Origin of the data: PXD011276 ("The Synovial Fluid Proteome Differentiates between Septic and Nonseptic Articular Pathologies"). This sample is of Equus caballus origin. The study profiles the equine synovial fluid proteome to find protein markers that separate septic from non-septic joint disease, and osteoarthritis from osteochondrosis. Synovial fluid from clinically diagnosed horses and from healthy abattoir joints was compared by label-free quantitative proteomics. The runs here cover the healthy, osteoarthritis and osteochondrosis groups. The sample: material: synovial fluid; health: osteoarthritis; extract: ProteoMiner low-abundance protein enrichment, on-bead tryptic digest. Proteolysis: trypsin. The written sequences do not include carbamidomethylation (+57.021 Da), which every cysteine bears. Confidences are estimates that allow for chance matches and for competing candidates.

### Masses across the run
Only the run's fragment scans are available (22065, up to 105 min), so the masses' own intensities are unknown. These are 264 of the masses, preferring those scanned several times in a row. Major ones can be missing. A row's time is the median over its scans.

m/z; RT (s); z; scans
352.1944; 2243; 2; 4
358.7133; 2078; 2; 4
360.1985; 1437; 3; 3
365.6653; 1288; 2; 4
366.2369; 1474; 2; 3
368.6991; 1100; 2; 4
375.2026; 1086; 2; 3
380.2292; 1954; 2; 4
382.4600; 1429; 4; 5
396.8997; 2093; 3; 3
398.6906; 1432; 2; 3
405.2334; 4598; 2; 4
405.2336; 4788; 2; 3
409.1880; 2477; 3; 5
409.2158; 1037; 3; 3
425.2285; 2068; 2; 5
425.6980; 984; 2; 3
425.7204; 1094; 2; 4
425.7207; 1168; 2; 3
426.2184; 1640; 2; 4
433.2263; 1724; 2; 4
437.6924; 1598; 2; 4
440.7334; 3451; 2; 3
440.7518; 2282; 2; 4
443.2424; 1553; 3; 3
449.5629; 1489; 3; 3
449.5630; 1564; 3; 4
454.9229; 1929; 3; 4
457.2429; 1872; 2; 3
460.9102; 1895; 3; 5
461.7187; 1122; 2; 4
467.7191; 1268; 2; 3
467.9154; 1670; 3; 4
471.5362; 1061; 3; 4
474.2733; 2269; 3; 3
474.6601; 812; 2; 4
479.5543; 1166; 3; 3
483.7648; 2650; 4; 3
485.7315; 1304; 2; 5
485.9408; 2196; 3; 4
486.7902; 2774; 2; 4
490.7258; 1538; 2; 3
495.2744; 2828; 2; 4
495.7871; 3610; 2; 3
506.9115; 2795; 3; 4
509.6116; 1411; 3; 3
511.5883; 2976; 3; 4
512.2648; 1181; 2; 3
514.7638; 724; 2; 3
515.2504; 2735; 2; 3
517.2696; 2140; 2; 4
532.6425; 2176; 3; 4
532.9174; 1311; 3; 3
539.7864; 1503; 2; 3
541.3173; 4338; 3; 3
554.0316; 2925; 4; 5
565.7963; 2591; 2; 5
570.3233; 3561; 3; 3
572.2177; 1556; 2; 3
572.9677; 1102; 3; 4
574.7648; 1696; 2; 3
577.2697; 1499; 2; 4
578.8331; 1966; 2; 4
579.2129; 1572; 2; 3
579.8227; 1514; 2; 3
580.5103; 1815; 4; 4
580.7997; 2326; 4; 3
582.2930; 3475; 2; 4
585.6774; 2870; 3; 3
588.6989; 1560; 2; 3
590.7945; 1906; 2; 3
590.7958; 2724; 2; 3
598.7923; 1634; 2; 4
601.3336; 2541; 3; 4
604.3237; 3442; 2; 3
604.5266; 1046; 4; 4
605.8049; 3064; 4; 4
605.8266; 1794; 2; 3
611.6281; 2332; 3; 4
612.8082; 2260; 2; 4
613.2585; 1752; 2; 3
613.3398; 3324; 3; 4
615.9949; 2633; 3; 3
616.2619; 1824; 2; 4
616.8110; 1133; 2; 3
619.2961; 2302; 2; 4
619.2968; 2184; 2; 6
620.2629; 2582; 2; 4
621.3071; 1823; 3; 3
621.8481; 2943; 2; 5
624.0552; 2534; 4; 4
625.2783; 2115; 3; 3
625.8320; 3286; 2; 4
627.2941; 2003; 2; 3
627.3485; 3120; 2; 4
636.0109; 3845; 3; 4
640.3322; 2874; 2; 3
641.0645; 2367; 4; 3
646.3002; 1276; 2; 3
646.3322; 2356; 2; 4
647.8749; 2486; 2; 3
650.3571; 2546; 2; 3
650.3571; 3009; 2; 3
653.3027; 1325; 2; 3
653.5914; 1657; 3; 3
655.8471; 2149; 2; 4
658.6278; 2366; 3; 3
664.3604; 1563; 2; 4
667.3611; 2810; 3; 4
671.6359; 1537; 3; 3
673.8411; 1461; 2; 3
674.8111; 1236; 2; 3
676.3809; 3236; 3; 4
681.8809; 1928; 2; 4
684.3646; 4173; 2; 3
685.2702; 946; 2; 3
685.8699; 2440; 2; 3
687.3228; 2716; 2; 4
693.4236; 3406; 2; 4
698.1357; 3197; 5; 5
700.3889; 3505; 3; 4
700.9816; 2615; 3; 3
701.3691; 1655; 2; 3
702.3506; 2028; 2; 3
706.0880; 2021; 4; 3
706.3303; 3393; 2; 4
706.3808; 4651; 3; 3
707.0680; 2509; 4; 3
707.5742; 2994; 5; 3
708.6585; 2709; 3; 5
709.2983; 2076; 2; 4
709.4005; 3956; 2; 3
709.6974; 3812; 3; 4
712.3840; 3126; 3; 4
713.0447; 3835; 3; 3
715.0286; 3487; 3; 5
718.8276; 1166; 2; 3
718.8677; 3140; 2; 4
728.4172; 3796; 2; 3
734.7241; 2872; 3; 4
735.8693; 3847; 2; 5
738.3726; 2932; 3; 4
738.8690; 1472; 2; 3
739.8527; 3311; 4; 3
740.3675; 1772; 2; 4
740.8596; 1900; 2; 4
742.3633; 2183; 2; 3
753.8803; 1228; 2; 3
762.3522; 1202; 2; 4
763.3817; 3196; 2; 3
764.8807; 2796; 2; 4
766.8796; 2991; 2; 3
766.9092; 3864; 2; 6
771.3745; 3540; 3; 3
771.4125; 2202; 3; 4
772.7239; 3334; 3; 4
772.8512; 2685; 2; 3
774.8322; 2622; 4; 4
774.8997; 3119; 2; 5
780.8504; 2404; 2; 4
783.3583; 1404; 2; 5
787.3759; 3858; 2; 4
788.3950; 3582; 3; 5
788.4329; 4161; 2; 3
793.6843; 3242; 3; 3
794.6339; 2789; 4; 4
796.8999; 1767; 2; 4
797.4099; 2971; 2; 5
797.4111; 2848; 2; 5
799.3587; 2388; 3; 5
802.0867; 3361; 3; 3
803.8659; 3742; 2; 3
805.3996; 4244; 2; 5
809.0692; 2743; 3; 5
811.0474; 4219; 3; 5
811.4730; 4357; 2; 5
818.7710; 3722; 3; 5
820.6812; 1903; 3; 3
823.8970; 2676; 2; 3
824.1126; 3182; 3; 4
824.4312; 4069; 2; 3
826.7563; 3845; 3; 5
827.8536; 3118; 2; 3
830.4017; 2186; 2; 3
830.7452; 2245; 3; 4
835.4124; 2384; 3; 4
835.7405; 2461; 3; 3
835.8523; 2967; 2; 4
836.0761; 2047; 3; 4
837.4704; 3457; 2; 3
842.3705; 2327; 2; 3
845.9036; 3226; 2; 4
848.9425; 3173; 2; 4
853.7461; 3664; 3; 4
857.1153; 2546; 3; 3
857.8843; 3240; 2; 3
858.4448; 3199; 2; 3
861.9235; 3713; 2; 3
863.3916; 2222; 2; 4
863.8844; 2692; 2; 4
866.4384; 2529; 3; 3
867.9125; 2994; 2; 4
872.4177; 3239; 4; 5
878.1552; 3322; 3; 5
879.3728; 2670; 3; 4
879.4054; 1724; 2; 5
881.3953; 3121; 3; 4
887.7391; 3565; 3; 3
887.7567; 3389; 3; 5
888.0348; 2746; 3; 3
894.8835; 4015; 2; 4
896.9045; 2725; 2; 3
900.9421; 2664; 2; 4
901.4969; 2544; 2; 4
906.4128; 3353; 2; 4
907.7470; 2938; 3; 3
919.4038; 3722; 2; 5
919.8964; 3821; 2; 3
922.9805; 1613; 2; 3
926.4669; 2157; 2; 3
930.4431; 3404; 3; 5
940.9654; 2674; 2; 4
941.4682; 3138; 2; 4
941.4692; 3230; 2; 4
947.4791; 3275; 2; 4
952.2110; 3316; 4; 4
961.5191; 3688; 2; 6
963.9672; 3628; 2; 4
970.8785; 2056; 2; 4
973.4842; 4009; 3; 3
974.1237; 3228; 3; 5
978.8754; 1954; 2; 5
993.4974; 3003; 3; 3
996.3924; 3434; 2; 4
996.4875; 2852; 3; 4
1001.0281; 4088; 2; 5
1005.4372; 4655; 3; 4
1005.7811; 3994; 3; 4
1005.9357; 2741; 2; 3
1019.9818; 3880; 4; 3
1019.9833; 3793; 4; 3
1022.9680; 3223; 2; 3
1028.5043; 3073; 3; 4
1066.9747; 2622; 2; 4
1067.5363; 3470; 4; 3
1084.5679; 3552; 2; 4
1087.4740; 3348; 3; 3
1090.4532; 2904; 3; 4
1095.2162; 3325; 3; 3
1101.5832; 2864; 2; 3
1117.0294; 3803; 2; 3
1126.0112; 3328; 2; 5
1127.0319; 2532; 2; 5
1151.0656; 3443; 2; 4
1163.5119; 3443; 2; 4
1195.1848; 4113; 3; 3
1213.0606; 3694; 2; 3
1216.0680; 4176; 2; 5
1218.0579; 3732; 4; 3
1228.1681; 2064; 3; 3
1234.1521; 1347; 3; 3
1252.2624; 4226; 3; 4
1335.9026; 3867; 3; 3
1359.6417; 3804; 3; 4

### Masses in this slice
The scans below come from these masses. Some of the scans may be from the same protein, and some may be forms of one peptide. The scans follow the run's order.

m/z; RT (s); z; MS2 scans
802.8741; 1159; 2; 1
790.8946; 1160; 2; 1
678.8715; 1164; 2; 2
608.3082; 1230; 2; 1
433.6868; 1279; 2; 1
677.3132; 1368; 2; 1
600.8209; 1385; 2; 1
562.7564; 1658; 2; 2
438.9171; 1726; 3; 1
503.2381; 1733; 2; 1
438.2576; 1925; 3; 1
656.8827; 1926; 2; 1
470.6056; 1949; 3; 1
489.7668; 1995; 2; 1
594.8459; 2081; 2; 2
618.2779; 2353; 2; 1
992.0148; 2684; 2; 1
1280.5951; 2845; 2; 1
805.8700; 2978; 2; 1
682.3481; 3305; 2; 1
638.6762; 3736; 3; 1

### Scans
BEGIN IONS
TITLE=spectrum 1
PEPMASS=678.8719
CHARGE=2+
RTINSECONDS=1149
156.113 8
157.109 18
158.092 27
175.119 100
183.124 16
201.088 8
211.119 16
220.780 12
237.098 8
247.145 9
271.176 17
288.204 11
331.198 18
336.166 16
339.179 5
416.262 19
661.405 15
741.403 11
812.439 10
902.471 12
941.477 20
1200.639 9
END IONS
Candidates:
#1 RAQVSAQAEQLR (very strong, 99%)
Protein: Apolipoprotein A-IV (APOA4, A0A5F5PEE6)
Ions assigned: {"157.109": "y1-H2O+", "158.092": "y1-NH3+", "175.119": "y1+", "201.088": "internal AE", "211.119": "b2-NH3+", "271.176": "y2-NH3+", "288.204": "y2+", "339.179": "b3-NH3+", "416.262": "y3+", "741.403": "b7+", "812.439": "b8+", "902.471": "y8+", "941.477": "b9+", "1200.639": "y11+"}

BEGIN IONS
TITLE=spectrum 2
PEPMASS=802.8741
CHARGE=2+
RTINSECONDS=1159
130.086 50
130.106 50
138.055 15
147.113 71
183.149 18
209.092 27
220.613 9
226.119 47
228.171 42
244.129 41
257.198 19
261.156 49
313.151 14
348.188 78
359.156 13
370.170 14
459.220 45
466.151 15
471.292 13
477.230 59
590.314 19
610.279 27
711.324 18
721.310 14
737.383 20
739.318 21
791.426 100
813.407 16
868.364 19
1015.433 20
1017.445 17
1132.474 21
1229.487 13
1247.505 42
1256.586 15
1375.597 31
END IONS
Candidates:
#1 VKKDDEEFIESNK with an aluminium ion in place of three protons (+23.958 Da); the site is not settled (strong, 90%)
Protein: Ceruloplasmin (CP, F6PQ46)
Ions assigned: {"130.086": "y1-NH3+", "147.113": "y1+", "228.171": "b2+", "244.129": "y2-NH3+", "257.198": "internal KK", "261.156": "y2+", "348.188": "y3+", "459.220": "y4-H2O+", "471.292": "b4+", "477.230": "y4+", "590.314": "y5+", "610.279": "b5+", "711.324": "a6+", "721.310": "b6-H2O+", "737.383": "y6+", "739.318": "b6+", "868.364": "b7+", "1015.433": "b8+"}

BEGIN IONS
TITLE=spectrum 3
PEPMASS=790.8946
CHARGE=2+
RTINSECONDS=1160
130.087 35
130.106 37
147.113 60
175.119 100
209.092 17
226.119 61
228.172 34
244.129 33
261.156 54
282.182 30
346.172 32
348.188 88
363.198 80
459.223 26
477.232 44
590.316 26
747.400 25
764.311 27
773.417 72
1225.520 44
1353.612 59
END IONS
Relative to scan 2, the neutral mass is about 23.96 Da lighter. Recurring here: that scan's b2+, y1+, y2+, y3+, y4+ and y5+.
Candidates:
#1 VKKDDEEFIESNK (very strong, 99%)
Protein: Ceruloplasmin (CP, F6PQ46)
Ions assigned: {"130.087": "y1-NH3+", "147.113": "y1+", "228.172": "b2+", "244.129": "y2-NH3+", "261.156": "y2+", "348.188": "y3+", "459.223": "y4-H2O+", "477.232": "y4+", "590.316": "y5+", "1225.520": "y10+", "1353.612": "y11+"}

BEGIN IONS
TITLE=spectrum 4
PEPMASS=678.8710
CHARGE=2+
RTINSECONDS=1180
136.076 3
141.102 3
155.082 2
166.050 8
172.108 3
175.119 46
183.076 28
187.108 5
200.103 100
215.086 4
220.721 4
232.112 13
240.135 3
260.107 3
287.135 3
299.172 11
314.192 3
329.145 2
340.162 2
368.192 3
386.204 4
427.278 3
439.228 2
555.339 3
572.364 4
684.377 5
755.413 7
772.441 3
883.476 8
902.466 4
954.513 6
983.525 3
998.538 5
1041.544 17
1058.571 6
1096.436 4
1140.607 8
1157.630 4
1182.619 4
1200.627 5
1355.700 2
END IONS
Candidates:
#1 AQVSAQAEQLRR (very strong, 99%)
Protein: Apolipoprotein A-IV (APOA4, A0A5F5PEE6)
Ions assigned: {"172.108": "a2+", "175.119": "y1+", "183.076": "b2-NH3+", "187.108": "internal VS", "200.103": "b2+", "287.135": "internal SAQ", "299.172": "b3+", "314.192": "y2-NH3+", "329.145": "internal QAE", "368.192": "b4-H2O+", "386.204": "b4+", "427.278": "y3-NH3+", "439.228": "b5-H2O+", "555.339": "y4-NH3+", "572.364": "y4+", "684.377": "y5-NH3+", "755.413": "y6-NH3+", "772.441": "y6+", "883.476": "y7-NH3+", "954.513": "y8-NH3+", "1041.544": "y9-NH3+", "1058.571": "y9+", "1140.607": "y10-NH3+", "1157.630": "y10+", "1182.619": "b11+"}

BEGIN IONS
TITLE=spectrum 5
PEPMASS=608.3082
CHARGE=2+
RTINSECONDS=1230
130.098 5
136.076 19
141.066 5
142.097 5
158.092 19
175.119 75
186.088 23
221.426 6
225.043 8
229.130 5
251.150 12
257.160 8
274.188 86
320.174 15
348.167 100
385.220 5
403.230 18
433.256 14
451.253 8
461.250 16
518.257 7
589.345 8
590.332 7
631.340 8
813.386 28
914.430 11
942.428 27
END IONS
Candidates:
#1 GAGAGDRLDEVR (very strong, 99%)
Protein: Apolipoprotein E (APOE, F6VBP9)
Ions assigned: {"158.092": "a3+", "175.119": "y1+", "186.088": "b3+", "257.160": "y2-NH3+", "274.188": "y2+", "385.220": "y3-H2O+", "403.230": "y3+", "518.257": "y4+", "631.340": "y5+", "813.386": "b9+", "914.430": "a10+", "942.428": "b10+"}

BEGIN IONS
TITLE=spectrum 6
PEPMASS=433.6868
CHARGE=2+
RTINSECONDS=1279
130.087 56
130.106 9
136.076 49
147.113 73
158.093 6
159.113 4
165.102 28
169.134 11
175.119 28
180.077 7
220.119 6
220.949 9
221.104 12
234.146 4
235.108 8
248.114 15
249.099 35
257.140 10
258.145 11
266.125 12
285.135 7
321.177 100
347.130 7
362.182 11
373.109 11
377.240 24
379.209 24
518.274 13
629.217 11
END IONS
Candidates: no confident match

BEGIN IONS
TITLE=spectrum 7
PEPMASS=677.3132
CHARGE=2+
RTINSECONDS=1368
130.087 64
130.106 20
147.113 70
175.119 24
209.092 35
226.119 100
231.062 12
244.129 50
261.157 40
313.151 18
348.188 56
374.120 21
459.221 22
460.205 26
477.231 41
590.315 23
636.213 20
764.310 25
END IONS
Relative to scan 3, the neutral mass is about 227.16 Da lighter. Recurring here: scan 3's y1+, y2+, y3+, y4+ and y5+.
Candidates:
#1 KDDEEFIESNK (very strong, 99%)
Protein: Ceruloplasmin (CP, F6PQ46)
Ions assigned: {"130.087": "y1-NH3+", "147.113": "y1+", "226.119": "b2-H2O+", "231.062": "internal DD", "244.129": "b2+", "261.157": "y2+", "348.188": "y3+", "374.120": "internal DEE", "459.221": "y4-H2O+", "460.205": "y4-NH3+", "477.231": "y4+", "590.315": "y5+", "764.310": "b6+"}

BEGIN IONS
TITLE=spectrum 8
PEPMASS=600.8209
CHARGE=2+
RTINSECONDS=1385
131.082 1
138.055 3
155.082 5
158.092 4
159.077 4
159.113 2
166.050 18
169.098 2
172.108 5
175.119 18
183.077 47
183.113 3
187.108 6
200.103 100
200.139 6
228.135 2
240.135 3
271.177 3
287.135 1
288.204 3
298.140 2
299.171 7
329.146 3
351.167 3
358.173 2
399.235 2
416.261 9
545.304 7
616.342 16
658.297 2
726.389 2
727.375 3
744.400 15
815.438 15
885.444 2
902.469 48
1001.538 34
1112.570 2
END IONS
Relative to scan 4, the neutral mass is about 156.10 Da lighter. Shared peaks include that scan's b2+, b3+ and y1+. Shifted by that mass: scan 4's y4+ to 416.261 (y3+ here), y6+ to 616.342 (y5+ here), y9+ to 902.469 (y8+ here), y10+ to 1001.538 (y9+ here).
Candidates:
#1 AQVSAQAEQLR (very strong, 99%)
Protein: Apolipoprotein A-IV (APOA4, A0A5F5PEE6)
Ions assigned: {"131.082": "internal SA-CO", "158.092": "y1-NH3+", "159.077": "internal SA", "159.113": "internal VS-CO", "169.098": "internal VS-H2O", "172.108": "a2+", "175.119": "y1+", "183.077": "b2-NH3+", "187.108": "internal VS", "200.103": "b2+", "200.139": "internal QV-CO", "228.135": "internal QV", "271.177": "a3+", "287.135": "internal SAQ", "288.204": "y2+", "299.171": "b3+", "329.146": "internal QAE", "358.173": "internal SAQA", "399.235": "y3-NH3+", "416.261": "y3+", "545.304": "y4+", "616.342": "y5+", "726.389": "y6-H2O+", "727.375": "y6-NH3+", "744.400": "y6+", "815.438": "y7+", "885.444": "y8-NH3+", "902.469": "y8+", "1001.538": "y9+", "1112.570": "y10-NH3+"}

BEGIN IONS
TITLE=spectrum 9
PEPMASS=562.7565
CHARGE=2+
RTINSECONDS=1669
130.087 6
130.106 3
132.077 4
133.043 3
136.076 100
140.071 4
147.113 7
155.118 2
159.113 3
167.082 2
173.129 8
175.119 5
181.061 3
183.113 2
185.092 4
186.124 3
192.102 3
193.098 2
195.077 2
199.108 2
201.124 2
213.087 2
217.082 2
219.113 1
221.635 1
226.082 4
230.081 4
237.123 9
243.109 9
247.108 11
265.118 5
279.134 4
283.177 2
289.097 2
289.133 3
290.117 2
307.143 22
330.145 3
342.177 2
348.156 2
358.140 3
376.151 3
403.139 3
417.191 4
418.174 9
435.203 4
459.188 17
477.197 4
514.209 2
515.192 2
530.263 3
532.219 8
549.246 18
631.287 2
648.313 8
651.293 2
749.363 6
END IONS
Candidates:
#1 [Gln->pyro-Glu]-QTYTVNQCK (very strong, 99%)
Protein: Ceruloplasmin (CP, F6PQ46)
Ions assigned: {"130.087": "y1-NH3+", "133.043": "imm(C(cam))", "136.076": "imm(Y)", "147.113": "y1+", "173.129": "internal TV-CO", "183.113": "internal TV-H2O", "185.092": "a2+", "195.077": "b2-H2O+", "201.124": "internal TV", "213.087": "b2+", "237.123": "internal TY-CO", "243.109": "internal NQ", "247.108": "internal TY-H2O", "265.118": "internal TY", "289.097": "internal QC", "289.133": "y2-H2O+", "290.117": "y2-NH3+", "307.143": "y2+", "342.177": "internal VNQ", "348.156": "a3+", "358.140": "b3-H2O+", "376.151": "b3+", "403.139": "internal NQC", "417.191": "y3-H2O+", "418.174": "y3-NH3+", "435.203": "y3+", "459.188": "b4-H2O+", "477.197": "b4+", "532.219": "y4-NH3+", "549.246": "y4+", "631.287": "y5-NH3+", "648.313": "y5+", "749.363": "y6+"}

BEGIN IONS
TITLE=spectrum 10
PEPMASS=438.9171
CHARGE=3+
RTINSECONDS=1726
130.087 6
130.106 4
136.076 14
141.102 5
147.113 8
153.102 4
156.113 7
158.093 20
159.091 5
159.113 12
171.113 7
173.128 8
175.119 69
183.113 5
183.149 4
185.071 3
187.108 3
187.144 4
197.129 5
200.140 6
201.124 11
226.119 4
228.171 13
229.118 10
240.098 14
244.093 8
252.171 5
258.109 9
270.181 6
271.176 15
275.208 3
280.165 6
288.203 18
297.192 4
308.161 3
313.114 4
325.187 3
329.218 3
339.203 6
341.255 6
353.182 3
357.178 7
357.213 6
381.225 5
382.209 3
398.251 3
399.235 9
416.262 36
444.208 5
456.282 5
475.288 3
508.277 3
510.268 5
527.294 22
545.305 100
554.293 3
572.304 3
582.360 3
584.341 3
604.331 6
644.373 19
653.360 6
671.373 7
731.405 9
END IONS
Candidates:
#1 VKIDQSVEQLR (very strong, 99%)
Protein: Apolipoprotein A-IV (APOA4, A0A5F5PEE6)
Ions assigned: {"158.093": "y1-NH3+", "159.113": "internal SV-CO", "175.119": "y1+", "187.108": "internal SV", "201.124": "internal ID-CO", "228.171": "b2+", "229.118": "internal ID", "240.098": "internal EQ-H2O", "244.093": "internal DQ", "258.109": "internal EQ", "271.176": "y2-NH3+", "288.203": "y2+", "341.255": "b3+", "357.178": "internal IDQ", "357.213": "internal KID", "398.251": "y3-H2O+", "399.235": "y3-NH3+", "416.262": "y3+", "444.208": "internal IDQS", "456.282": "b4+", "527.294": "y4-H2O+", "545.305": "y4+", "584.341": "b5+", "644.373": "y5+", "653.360": "b6-H2O+", "671.373": "b6+", "731.405": "y6+"}

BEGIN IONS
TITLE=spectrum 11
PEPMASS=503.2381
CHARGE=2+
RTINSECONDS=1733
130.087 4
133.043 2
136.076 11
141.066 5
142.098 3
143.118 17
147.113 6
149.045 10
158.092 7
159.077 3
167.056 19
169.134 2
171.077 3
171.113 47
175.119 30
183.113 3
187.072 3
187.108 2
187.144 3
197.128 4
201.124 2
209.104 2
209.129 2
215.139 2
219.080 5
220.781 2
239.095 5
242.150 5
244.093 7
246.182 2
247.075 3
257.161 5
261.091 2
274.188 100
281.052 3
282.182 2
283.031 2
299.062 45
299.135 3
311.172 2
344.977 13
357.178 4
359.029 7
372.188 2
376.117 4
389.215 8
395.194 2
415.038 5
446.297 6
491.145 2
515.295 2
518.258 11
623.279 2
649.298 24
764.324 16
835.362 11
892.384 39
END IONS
Candidates:
#1 LGADMEDVR (very strong, 99%)
Protein: Apolipoprotein E (APOE, F6VBP9)
Ions assigned: {"143.118": "a2+", "158.092": "y1-NH3+", "159.077": "internal AD-CO", "171.113": "b2+", "175.119": "y1+", "187.072": "internal AD", "219.080": "internal DM-CO", "242.150": "b3+", "244.093": "internal GAD", "247.075": "internal DM", "257.161": "y2-NH3+", "261.091": "internal ME", "274.188": "y2+", "357.178": "b4+", "372.188": "y3-NH3+", "376.117": "internal DME", "389.215": "y3+", "491.145": "internal DMED", "518.258": "y4+", "649.298": "y5+", "764.324": "y6+", "835.362": "y7+", "892.384": "y8+"}

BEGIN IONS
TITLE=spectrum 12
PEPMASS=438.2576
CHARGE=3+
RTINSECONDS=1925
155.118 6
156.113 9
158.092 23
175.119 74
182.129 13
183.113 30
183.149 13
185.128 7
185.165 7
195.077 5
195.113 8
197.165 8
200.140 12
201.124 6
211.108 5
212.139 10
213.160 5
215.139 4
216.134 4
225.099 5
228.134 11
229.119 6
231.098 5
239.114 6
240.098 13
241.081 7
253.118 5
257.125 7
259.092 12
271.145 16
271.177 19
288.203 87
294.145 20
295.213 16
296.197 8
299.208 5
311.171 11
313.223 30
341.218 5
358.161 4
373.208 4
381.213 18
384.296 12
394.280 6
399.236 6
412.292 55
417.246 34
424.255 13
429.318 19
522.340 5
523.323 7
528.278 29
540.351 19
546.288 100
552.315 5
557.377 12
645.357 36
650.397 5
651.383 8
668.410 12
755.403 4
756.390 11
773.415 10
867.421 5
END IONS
Candidates:
#1 KALVQQVEELR (very strong, 99%)
Protein: Apolipoprotein A-IV (APOA4, A0A5F5PEE6)
Ions assigned: {"158.092": "y1-NH3+", "175.119": "y1+", "182.129": "b2-H2O+", "183.113": "b2-NH3+", "185.128": "internal AL", "185.165": "internal LV-CO", "200.140": "b2+", "201.124": "internal VE-CO", "211.108": "internal VE-H2O", "213.160": "internal LV", "228.134": "internal VQ", "229.119": "internal VE", "231.098": "internal EE-CO", "241.081": "internal EE-H2O", "257.125": "internal QQ", "259.092": "internal EE", "271.177": "y2-NH3+", "288.203": "y2+", "295.213": "b3-H2O+", "296.197": "b3-NH3+", "313.223": "b3+", "341.218": "internal LVQ", "358.161": "internal VEE", "384.296": "a4+", "394.280": "b4-H2O+", "399.236": "y3-H2O+", "412.292": "b4+", "417.246": "y3+", "522.340": "b5-H2O+", "523.323": "b5-NH3+", "528.278": "y4-H2O+", "540.351": "b5+", "546.288": "y4+", "645.357": "y5+", "650.397": "b6-H2O+", "651.383": "b6-NH3+", "668.410": "b6+", "755.403": "y6-H2O+", "756.390": "y6-NH3+", "773.415": "y6+"}

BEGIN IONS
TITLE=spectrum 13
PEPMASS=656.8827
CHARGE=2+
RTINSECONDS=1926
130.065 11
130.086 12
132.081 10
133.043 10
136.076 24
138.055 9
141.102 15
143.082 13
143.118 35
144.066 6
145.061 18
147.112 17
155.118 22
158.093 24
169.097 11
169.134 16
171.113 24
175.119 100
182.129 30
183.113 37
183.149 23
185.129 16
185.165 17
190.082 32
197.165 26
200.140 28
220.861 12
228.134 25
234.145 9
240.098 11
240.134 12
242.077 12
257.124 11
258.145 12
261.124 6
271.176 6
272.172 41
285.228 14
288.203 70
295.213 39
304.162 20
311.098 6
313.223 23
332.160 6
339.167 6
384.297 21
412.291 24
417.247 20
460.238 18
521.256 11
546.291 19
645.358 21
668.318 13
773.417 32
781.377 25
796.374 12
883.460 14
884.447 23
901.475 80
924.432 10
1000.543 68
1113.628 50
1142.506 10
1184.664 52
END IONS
The same neutral mass as scan 12, at another charge and at about the same time. The peaks in common include that scan's b3+, b4+, y1+, y2+, y3+, y4+, y5+ and y6+.
Candidates:
#1 KALVQQVEELR (very strong, 99%)
Protein: Apolipoprotein A-IV (APOA4, A0A5F5PEE6)
Ions assigned: {"158.093": "y1-NH3+", "175.119": "y1+", "182.129": "b2-H2O+", "183.113": "b2-NH3+", "185.129": "internal AL", "200.140": "b2+", "228.134": "internal VQ", "257.124": "internal QQ", "271.176": "y2-NH3+", "285.228": "a3+", "288.203": "y2+", "295.213": "b3-H2O+", "313.223": "b3+", "384.297": "a4+", "412.291": "b4+", "417.247": "y3+", "546.291": "y4+", "645.358": "y5+", "773.417": "y6+", "883.460": "y7-H2O+", "884.447": "y7-NH3+", "901.475": "y7+", "1000.543": "y8+", "1113.628": "y9+", "1184.664": "y10+"}

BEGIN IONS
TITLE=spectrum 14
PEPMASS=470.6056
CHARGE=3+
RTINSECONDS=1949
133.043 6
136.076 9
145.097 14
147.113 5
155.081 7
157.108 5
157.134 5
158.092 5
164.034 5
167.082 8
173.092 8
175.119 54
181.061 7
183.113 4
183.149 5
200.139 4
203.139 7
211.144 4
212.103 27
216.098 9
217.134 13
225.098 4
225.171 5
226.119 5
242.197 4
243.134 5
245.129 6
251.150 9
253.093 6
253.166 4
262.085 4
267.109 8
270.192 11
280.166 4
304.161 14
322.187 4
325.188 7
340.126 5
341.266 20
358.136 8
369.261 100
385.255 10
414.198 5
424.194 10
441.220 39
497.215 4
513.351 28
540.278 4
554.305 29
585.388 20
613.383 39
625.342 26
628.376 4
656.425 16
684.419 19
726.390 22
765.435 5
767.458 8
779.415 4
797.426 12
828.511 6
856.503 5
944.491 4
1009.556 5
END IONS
Candidates:
#1 RLVPFATALHER (very strong, 99%)
Protein: Apolipoprotein A-IV (APOA4, A0A5F5PEE6)
Ions assigned: {"145.097": "internal AT-CO", "155.081": "internal AT-H2O", "157.108": "y1-H2O+", "158.092": "y1-NH3+", "173.092": "internal AT", "175.119": "y1+", "217.134": "internal PF-CO", "242.197": "a2+", "245.129": "internal PF", "251.150": "internal LH", "253.166": "b2-NH3+", "267.109": "internal HE", "270.192": "b2+", "304.161": "y2+", "322.187": "internal ALH", "341.266": "a3+", "369.261": "b3+", "424.194": "y3-NH3+", "441.220": "y3+", "554.305": "y4+", "585.388": "a5+", "613.383": "b5+", "625.342": "y5+", "656.425": "a6+", "684.419": "b6+", "726.390": "y6+", "767.458": "b7-H2O+", "779.415": "y7-H2O+", "797.426": "y7+", "828.511": "a8+", "856.503": "b8+", "944.491": "y8+"}
Further peaks fit a co-eluting peptide: SQPNLATCPFHDPLRK (4+, m/z 470.99): y1+ 147.113, b2+ 216.098, y4+ 513.351, b5+ 540.278, y5+ 628.376, y6+ 765.435, y8+ 1009.556

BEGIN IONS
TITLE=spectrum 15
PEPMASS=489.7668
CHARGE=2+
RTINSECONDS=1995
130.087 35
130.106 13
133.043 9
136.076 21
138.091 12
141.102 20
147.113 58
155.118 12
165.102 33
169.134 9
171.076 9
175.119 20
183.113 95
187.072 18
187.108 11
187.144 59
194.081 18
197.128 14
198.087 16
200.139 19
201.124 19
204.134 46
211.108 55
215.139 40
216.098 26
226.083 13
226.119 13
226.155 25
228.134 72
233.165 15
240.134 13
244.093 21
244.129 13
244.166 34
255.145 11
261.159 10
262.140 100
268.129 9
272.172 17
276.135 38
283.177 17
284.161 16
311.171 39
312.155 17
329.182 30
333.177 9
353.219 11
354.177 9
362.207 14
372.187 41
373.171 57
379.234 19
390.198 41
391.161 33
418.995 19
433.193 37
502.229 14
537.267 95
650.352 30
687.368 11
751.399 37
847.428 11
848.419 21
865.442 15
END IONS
Candidates:
#1 LNTLFQDK (very strong, 99%)
Protein: Apolipoprotein A-IV (APOA4, A0A5F5PEE6)
Ions assigned: {"130.087": "y1-NH3+", "147.113": "y1+", "187.144": "internal TL-CO", "197.128": "internal TL-H2O", "198.087": "internal NT-H2O", "200.139": "a2+", "211.108": "b2-NH3+", "215.139": "internal TL", "216.098": "internal NT", "228.134": "b2+", "233.165": "internal LF-CO", "244.093": "internal QD", "244.129": "y2-H2O+", "261.159": "internal LF", "262.140": "y2+", "276.135": "internal FQ", "311.171": "b3-H2O+", "312.155": "b3-NH3+", "329.182": "b3+", "362.207": "internal TLF", "372.187": "y3-H2O+", "373.171": "y3-NH3+", "390.198": "y3+", "391.161": "internal FQD", "537.267": "y4+", "650.352": "y5+", "751.399": "y6+", "847.428": "y7-H2O+", "848.419": "y7-NH3+", "865.442": "y7+"}

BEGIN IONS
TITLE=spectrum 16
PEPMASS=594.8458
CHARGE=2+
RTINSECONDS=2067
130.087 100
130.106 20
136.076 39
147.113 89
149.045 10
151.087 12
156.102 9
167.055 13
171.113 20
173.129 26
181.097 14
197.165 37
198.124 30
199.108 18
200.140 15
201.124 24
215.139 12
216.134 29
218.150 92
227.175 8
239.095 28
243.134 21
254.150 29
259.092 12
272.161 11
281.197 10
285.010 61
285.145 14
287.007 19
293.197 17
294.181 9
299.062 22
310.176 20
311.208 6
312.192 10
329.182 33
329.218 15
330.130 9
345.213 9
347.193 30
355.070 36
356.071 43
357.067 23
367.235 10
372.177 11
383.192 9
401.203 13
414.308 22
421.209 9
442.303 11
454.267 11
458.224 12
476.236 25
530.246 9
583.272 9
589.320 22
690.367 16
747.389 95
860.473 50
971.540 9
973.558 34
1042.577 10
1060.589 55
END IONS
Candidates:
#1 KSLLGTLEEAK (very strong, 99%)
Protein: Clusterin (CLU, Q29482)
Ions assigned: {"130.087": "y1-NH3+", "147.113": "y1+", "171.113": "internal LG", "198.124": "b2-H2O+", "199.108": "b2-NH3+", "200.140": "y2-H2O+", "201.124": "y2-NH3+", "215.139": "internal TL", "216.134": "b2+", "218.150": "y2+", "227.175": "internal LL", "243.134": "internal LE", "254.150": "internal LGT-H2O", "259.092": "internal EE", "272.161": "internal LGT", "311.208": "b3-H2O+", "312.192": "b3-NH3+", "329.182": "y3-H2O+", "329.218": "b3+", "330.130": "internal EEA", "347.193": "y3+", "372.177": "internal LEE", "401.203": "internal GTLE", "414.308": "a4+", "442.303": "b4+", "458.224": "y4-H2O+", "476.236": "y4+", "589.320": "y5+", "690.367": "y6+", "747.389": "y7+", "860.473": "y8+", "971.540": "b9+", "973.558": "y9+", "1042.577": "b10+", "1060.589": "y10+"}

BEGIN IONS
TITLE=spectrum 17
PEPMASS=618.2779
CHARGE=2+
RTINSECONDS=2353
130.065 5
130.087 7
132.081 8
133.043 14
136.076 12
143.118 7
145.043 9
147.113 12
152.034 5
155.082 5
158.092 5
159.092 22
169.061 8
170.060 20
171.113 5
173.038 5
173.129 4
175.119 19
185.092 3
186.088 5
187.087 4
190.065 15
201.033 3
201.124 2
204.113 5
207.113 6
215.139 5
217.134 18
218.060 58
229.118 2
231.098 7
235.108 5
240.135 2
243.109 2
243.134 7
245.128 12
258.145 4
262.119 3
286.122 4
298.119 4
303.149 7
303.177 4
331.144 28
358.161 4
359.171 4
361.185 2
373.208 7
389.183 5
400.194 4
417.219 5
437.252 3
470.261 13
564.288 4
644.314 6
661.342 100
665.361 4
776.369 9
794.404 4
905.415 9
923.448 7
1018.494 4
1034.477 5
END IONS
Candidates:
#1 CGLEDPFNQR (very strong, 99%)
Protein: Matrix metalloproteinase-19 (MMP19, A0A9L0TG68)
Ions assigned: {"133.043": "a1+", "143.118": "internal GL-CO", "158.092": "y1-NH3+", "171.113": "internal GL", "175.119": "y1+", "190.065": "a2+", "215.139": "internal LE-CO", "217.134": "internal PF-CO", "218.060": "b2+", "243.109": "internal NQ", "243.134": "internal LE", "245.128": "internal PF", "262.119": "internal FN", "303.149": "a3+", "303.177": "y2+", "331.144": "b3+", "358.161": "internal LED", "359.171": "internal PFN", "400.194": "y3-NH3+", "417.219": "y3+", "564.288": "y4+", "644.314": "y5-NH3+", "661.342": "y5+", "776.369": "y6+", "905.415": "y7+", "1018.494": "y8+"}

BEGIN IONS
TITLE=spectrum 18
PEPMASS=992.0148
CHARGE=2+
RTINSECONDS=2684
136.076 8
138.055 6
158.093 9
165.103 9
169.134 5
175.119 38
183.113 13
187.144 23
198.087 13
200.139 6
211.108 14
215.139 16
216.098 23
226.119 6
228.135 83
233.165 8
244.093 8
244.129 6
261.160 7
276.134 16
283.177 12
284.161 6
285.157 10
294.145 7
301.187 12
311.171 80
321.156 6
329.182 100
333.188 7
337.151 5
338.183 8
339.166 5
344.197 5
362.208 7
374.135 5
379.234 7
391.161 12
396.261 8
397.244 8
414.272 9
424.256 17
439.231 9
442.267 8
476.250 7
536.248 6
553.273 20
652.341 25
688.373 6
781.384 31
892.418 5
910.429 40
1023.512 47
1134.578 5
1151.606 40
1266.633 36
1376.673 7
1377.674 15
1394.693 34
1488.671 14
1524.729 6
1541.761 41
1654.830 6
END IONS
Against scan 15, this peptide measures about 1004.50 Da heavier. Recurring here: that scan's b2+ and b3+. Moved by the same mass: that scan's y1+ to 1151.606 (y9+ here), y2+ to 1266.633 (y10+ here), y3+ to 1394.693 (y11+ here), y4+ to 1541.761 (y12+ here).
Candidates:
#1 LNTLFQDKLEEVNTYR (very strong, 99%)
Protein: Apolipoprotein A-IV (APOA4, A0A5F5PEE6)
Ions assigned: {"136.076": "imm(Y)", "158.093": "y1-NH3+", "175.119": "y1+", "187.144": "internal TL-CO", "198.087": "internal NT-H2O", "200.139": "a2+", "211.108": "b2-NH3+", "215.139": "internal TL", "216.098": "internal NT", "228.135": "b2+", "233.165": "internal LF-CO", "244.093": "internal QD", "244.129": "internal DK", "261.160": "internal LF", "276.134": "internal FQ", "301.187": "a3+", "311.171": "b3-H2O+", "321.156": "y2-NH3+", "329.182": "b3+", "338.183": "y2+", "344.197": "internal TLF-H2O", "362.208": "internal TLF", "391.161": "internal FQD", "414.272": "a4+", "424.256": "b4-H2O+", "439.231": "y3+", "442.267": "b4+", "476.250": "internal NTLF", "536.248": "y4-NH3+", "553.273": "y4+", "652.341": "y5+", "781.384": "y6+", "892.418": "y7-H2O+", "910.429": "y7+", "1023.512": "y8+", "1134.578": "y9-NH3+", "1151.606": "y9+", "1266.633": "y10+", "1376.673": "y11-H2O+", "1377.674": "y11-NH3+", "1394.693": "y11+", "1524.729": "y12-NH3+", "1541.761": "y12+"}

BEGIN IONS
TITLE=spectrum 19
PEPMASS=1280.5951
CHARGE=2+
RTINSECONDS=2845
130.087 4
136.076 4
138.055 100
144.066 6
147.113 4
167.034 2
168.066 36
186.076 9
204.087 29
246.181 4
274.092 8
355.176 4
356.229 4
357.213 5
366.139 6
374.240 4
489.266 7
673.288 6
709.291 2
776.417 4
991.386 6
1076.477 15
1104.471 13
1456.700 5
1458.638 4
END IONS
Candidates:
#1 SGAGREDSACIPWAYYSTVDQVK (strong, 90%)
Protein: Ceruloplasmin (CP, F6PQ46)
Ions assigned: {"130.087": "y1-NH3+", "136.076": "imm(Y)", "147.113": "y1+", "246.181": "y2+", "355.176": "internal PWA", "356.229": "y3-H2O+", "357.213": "y3-NH3+", "374.240": "y3+", "489.266": "y4+", "673.288": "b7+", "776.417": "y7+", "991.386": "b10+", "1076.477": "a11+", "1104.471": "b11+", "1456.700": "y12+", "1458.638": "b14+"}

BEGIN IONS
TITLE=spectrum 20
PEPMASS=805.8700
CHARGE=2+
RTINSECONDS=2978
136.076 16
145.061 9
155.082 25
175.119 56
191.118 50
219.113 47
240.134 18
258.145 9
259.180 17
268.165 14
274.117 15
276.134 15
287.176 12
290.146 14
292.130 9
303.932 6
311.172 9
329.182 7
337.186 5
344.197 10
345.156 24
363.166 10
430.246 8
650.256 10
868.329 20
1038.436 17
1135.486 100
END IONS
Candidates:
#1 AFGSLPGLSMCAEDR (very strong, 99%)
Protein: Ceruloplasmin (CP, F6PQ46)
Ions assigned: {"145.061": "internal GS", "155.082": "internal PG", "175.119": "y1+", "191.118": "a2+", "219.113": "b2+", "240.134": "internal GSL-H2O", "258.145": "internal GSL", "268.165": "internal LPG", "274.117": "internal FGS-H2O", "276.134": "b3+", "290.146": "y2+", "292.130": "internal FGS", "345.156": "b4-H2O+", "363.166": "b4+", "650.256": "y5+", "868.329": "y7+", "1038.436": "y9+", "1135.486": "y10+"}

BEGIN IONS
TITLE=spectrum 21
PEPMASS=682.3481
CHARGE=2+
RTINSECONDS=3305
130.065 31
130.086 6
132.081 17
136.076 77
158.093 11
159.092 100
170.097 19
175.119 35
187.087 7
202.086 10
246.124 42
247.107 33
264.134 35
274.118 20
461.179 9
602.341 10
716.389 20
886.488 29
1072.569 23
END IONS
Candidates:
#1 QYWGLNWQLR (very strong, 99%)
Protein: Matrix metalloproteinase-19 (MMP19, A0A9L0TG68)
Ions assigned: {"136.076": "imm(Y)", "158.093": "y1-NH3+", "159.092": "imm(W)", "175.119": "y1+", "264.134": "a2+", "274.118": "b2-H2O+", "461.179": "b3-NH3+", "602.341": "y4+", "716.389": "y5+", "886.488": "y7+", "1072.569": "y8+"}

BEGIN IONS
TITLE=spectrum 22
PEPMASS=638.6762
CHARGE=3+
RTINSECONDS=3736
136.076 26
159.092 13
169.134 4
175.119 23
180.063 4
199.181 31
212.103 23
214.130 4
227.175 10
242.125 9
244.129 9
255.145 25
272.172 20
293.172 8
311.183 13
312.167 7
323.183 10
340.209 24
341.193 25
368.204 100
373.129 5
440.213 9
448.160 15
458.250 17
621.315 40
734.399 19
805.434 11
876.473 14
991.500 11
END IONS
Candidates:
#1 ILSGVEPNLDAALYWPR (very strong, 99%)
Protein: Matrix metalloproteinase-19 (MMP19, A0A9L0TG68)
Ions assigned: {"136.076": "imm(Y)", "159.092": "imm(W)", "175.119": "y1+", "199.181": "a2+", "212.103": "internal PN", "227.175": "b2+", "244.129": "internal SGV", "255.145": "y2-NH3+", "272.172": "y2+", "440.213": "internal VEPN", "458.250": "y3+", "621.315": "y4+", "734.399": "y5+", "805.434": "y6+", "876.473": "y7+", "991.500": "y8+"}

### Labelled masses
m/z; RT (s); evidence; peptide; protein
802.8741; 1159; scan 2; VKKDDEEFIESNK plus an aluminium ion in place of three protons (+23.958 Da), site not determined; Ceruloplasmin (F6PQ46)
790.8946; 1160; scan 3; VKKDDEEFIESNK; Ceruloplasmin (F6PQ46)
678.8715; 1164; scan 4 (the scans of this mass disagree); AQVSAQAEQLRR; APOA4
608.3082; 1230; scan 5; GAGAGDRLDEVR; APOE
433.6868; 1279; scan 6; unlabelled; -
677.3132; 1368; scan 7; KDDEEFIESNK; Ceruloplasmin (F6PQ46)
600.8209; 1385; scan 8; AQVSAQAEQLR; APOA4
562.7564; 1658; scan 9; [Gln->pyro-Glu]-QTYTVNQCK; Ceruloplasmin (F6PQ46)
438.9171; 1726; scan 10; VKIDQSVEQLR; APOA4
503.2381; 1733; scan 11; LGADMEDVR; APOE
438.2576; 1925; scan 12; KALVQQVEELR; APOA4
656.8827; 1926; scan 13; KALVQQVEELR; APOA4
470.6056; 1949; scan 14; RLVPFATALHER; APOA4
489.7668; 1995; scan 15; LNTLFQDK; APOA4
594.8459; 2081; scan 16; KSLLGTLEEAK; CLU
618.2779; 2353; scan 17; CGLEDPFNQR; MMP19
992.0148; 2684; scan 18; LNTLFQDKLEEVNTYR; APOA4
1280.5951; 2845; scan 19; SGAGREDSACIPWAYYSTVDQVK; Ceruloplasmin (F6PQ46)
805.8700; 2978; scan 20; AFGSLPGLSMCAEDR; Ceruloplasmin (F6PQ46)
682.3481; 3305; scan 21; QYWGLNWQLR; MMP19
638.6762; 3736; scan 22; ILSGVEPNLDAALYWPR; MMP19

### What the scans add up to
- Scans 1, 4, 8, 10, 12, 13, 14, 15 and 18: 8 peptides of Apolipoprotein A-IV (APOA4, A0A5F5PEE6). These scans cover residues 58-73, 79-90, 143-155, 210-220 and 316-326 of its 381 residues.
- Scans 2, 3, 7, 9, 19 and 20: 5 peptides of Ceruloplasmin (CP, F6PQ46). These scans cover residues 265-279, 710-718, 863-885 and 943-955 of its 1066 residues.
- Scans 5 and 11: 2 peptides of Apolipoprotein E (APOE, F6VBP9). These scans cover residues 119-127 and 233-244 of its 303 residues.
- Scans 17, 21 and 22: 3 peptides of Matrix metalloproteinase-19 (MMP19, A0A9L0TG68). These scans cover residues 150-159, 436-452 and 511-520 of its 559 residues.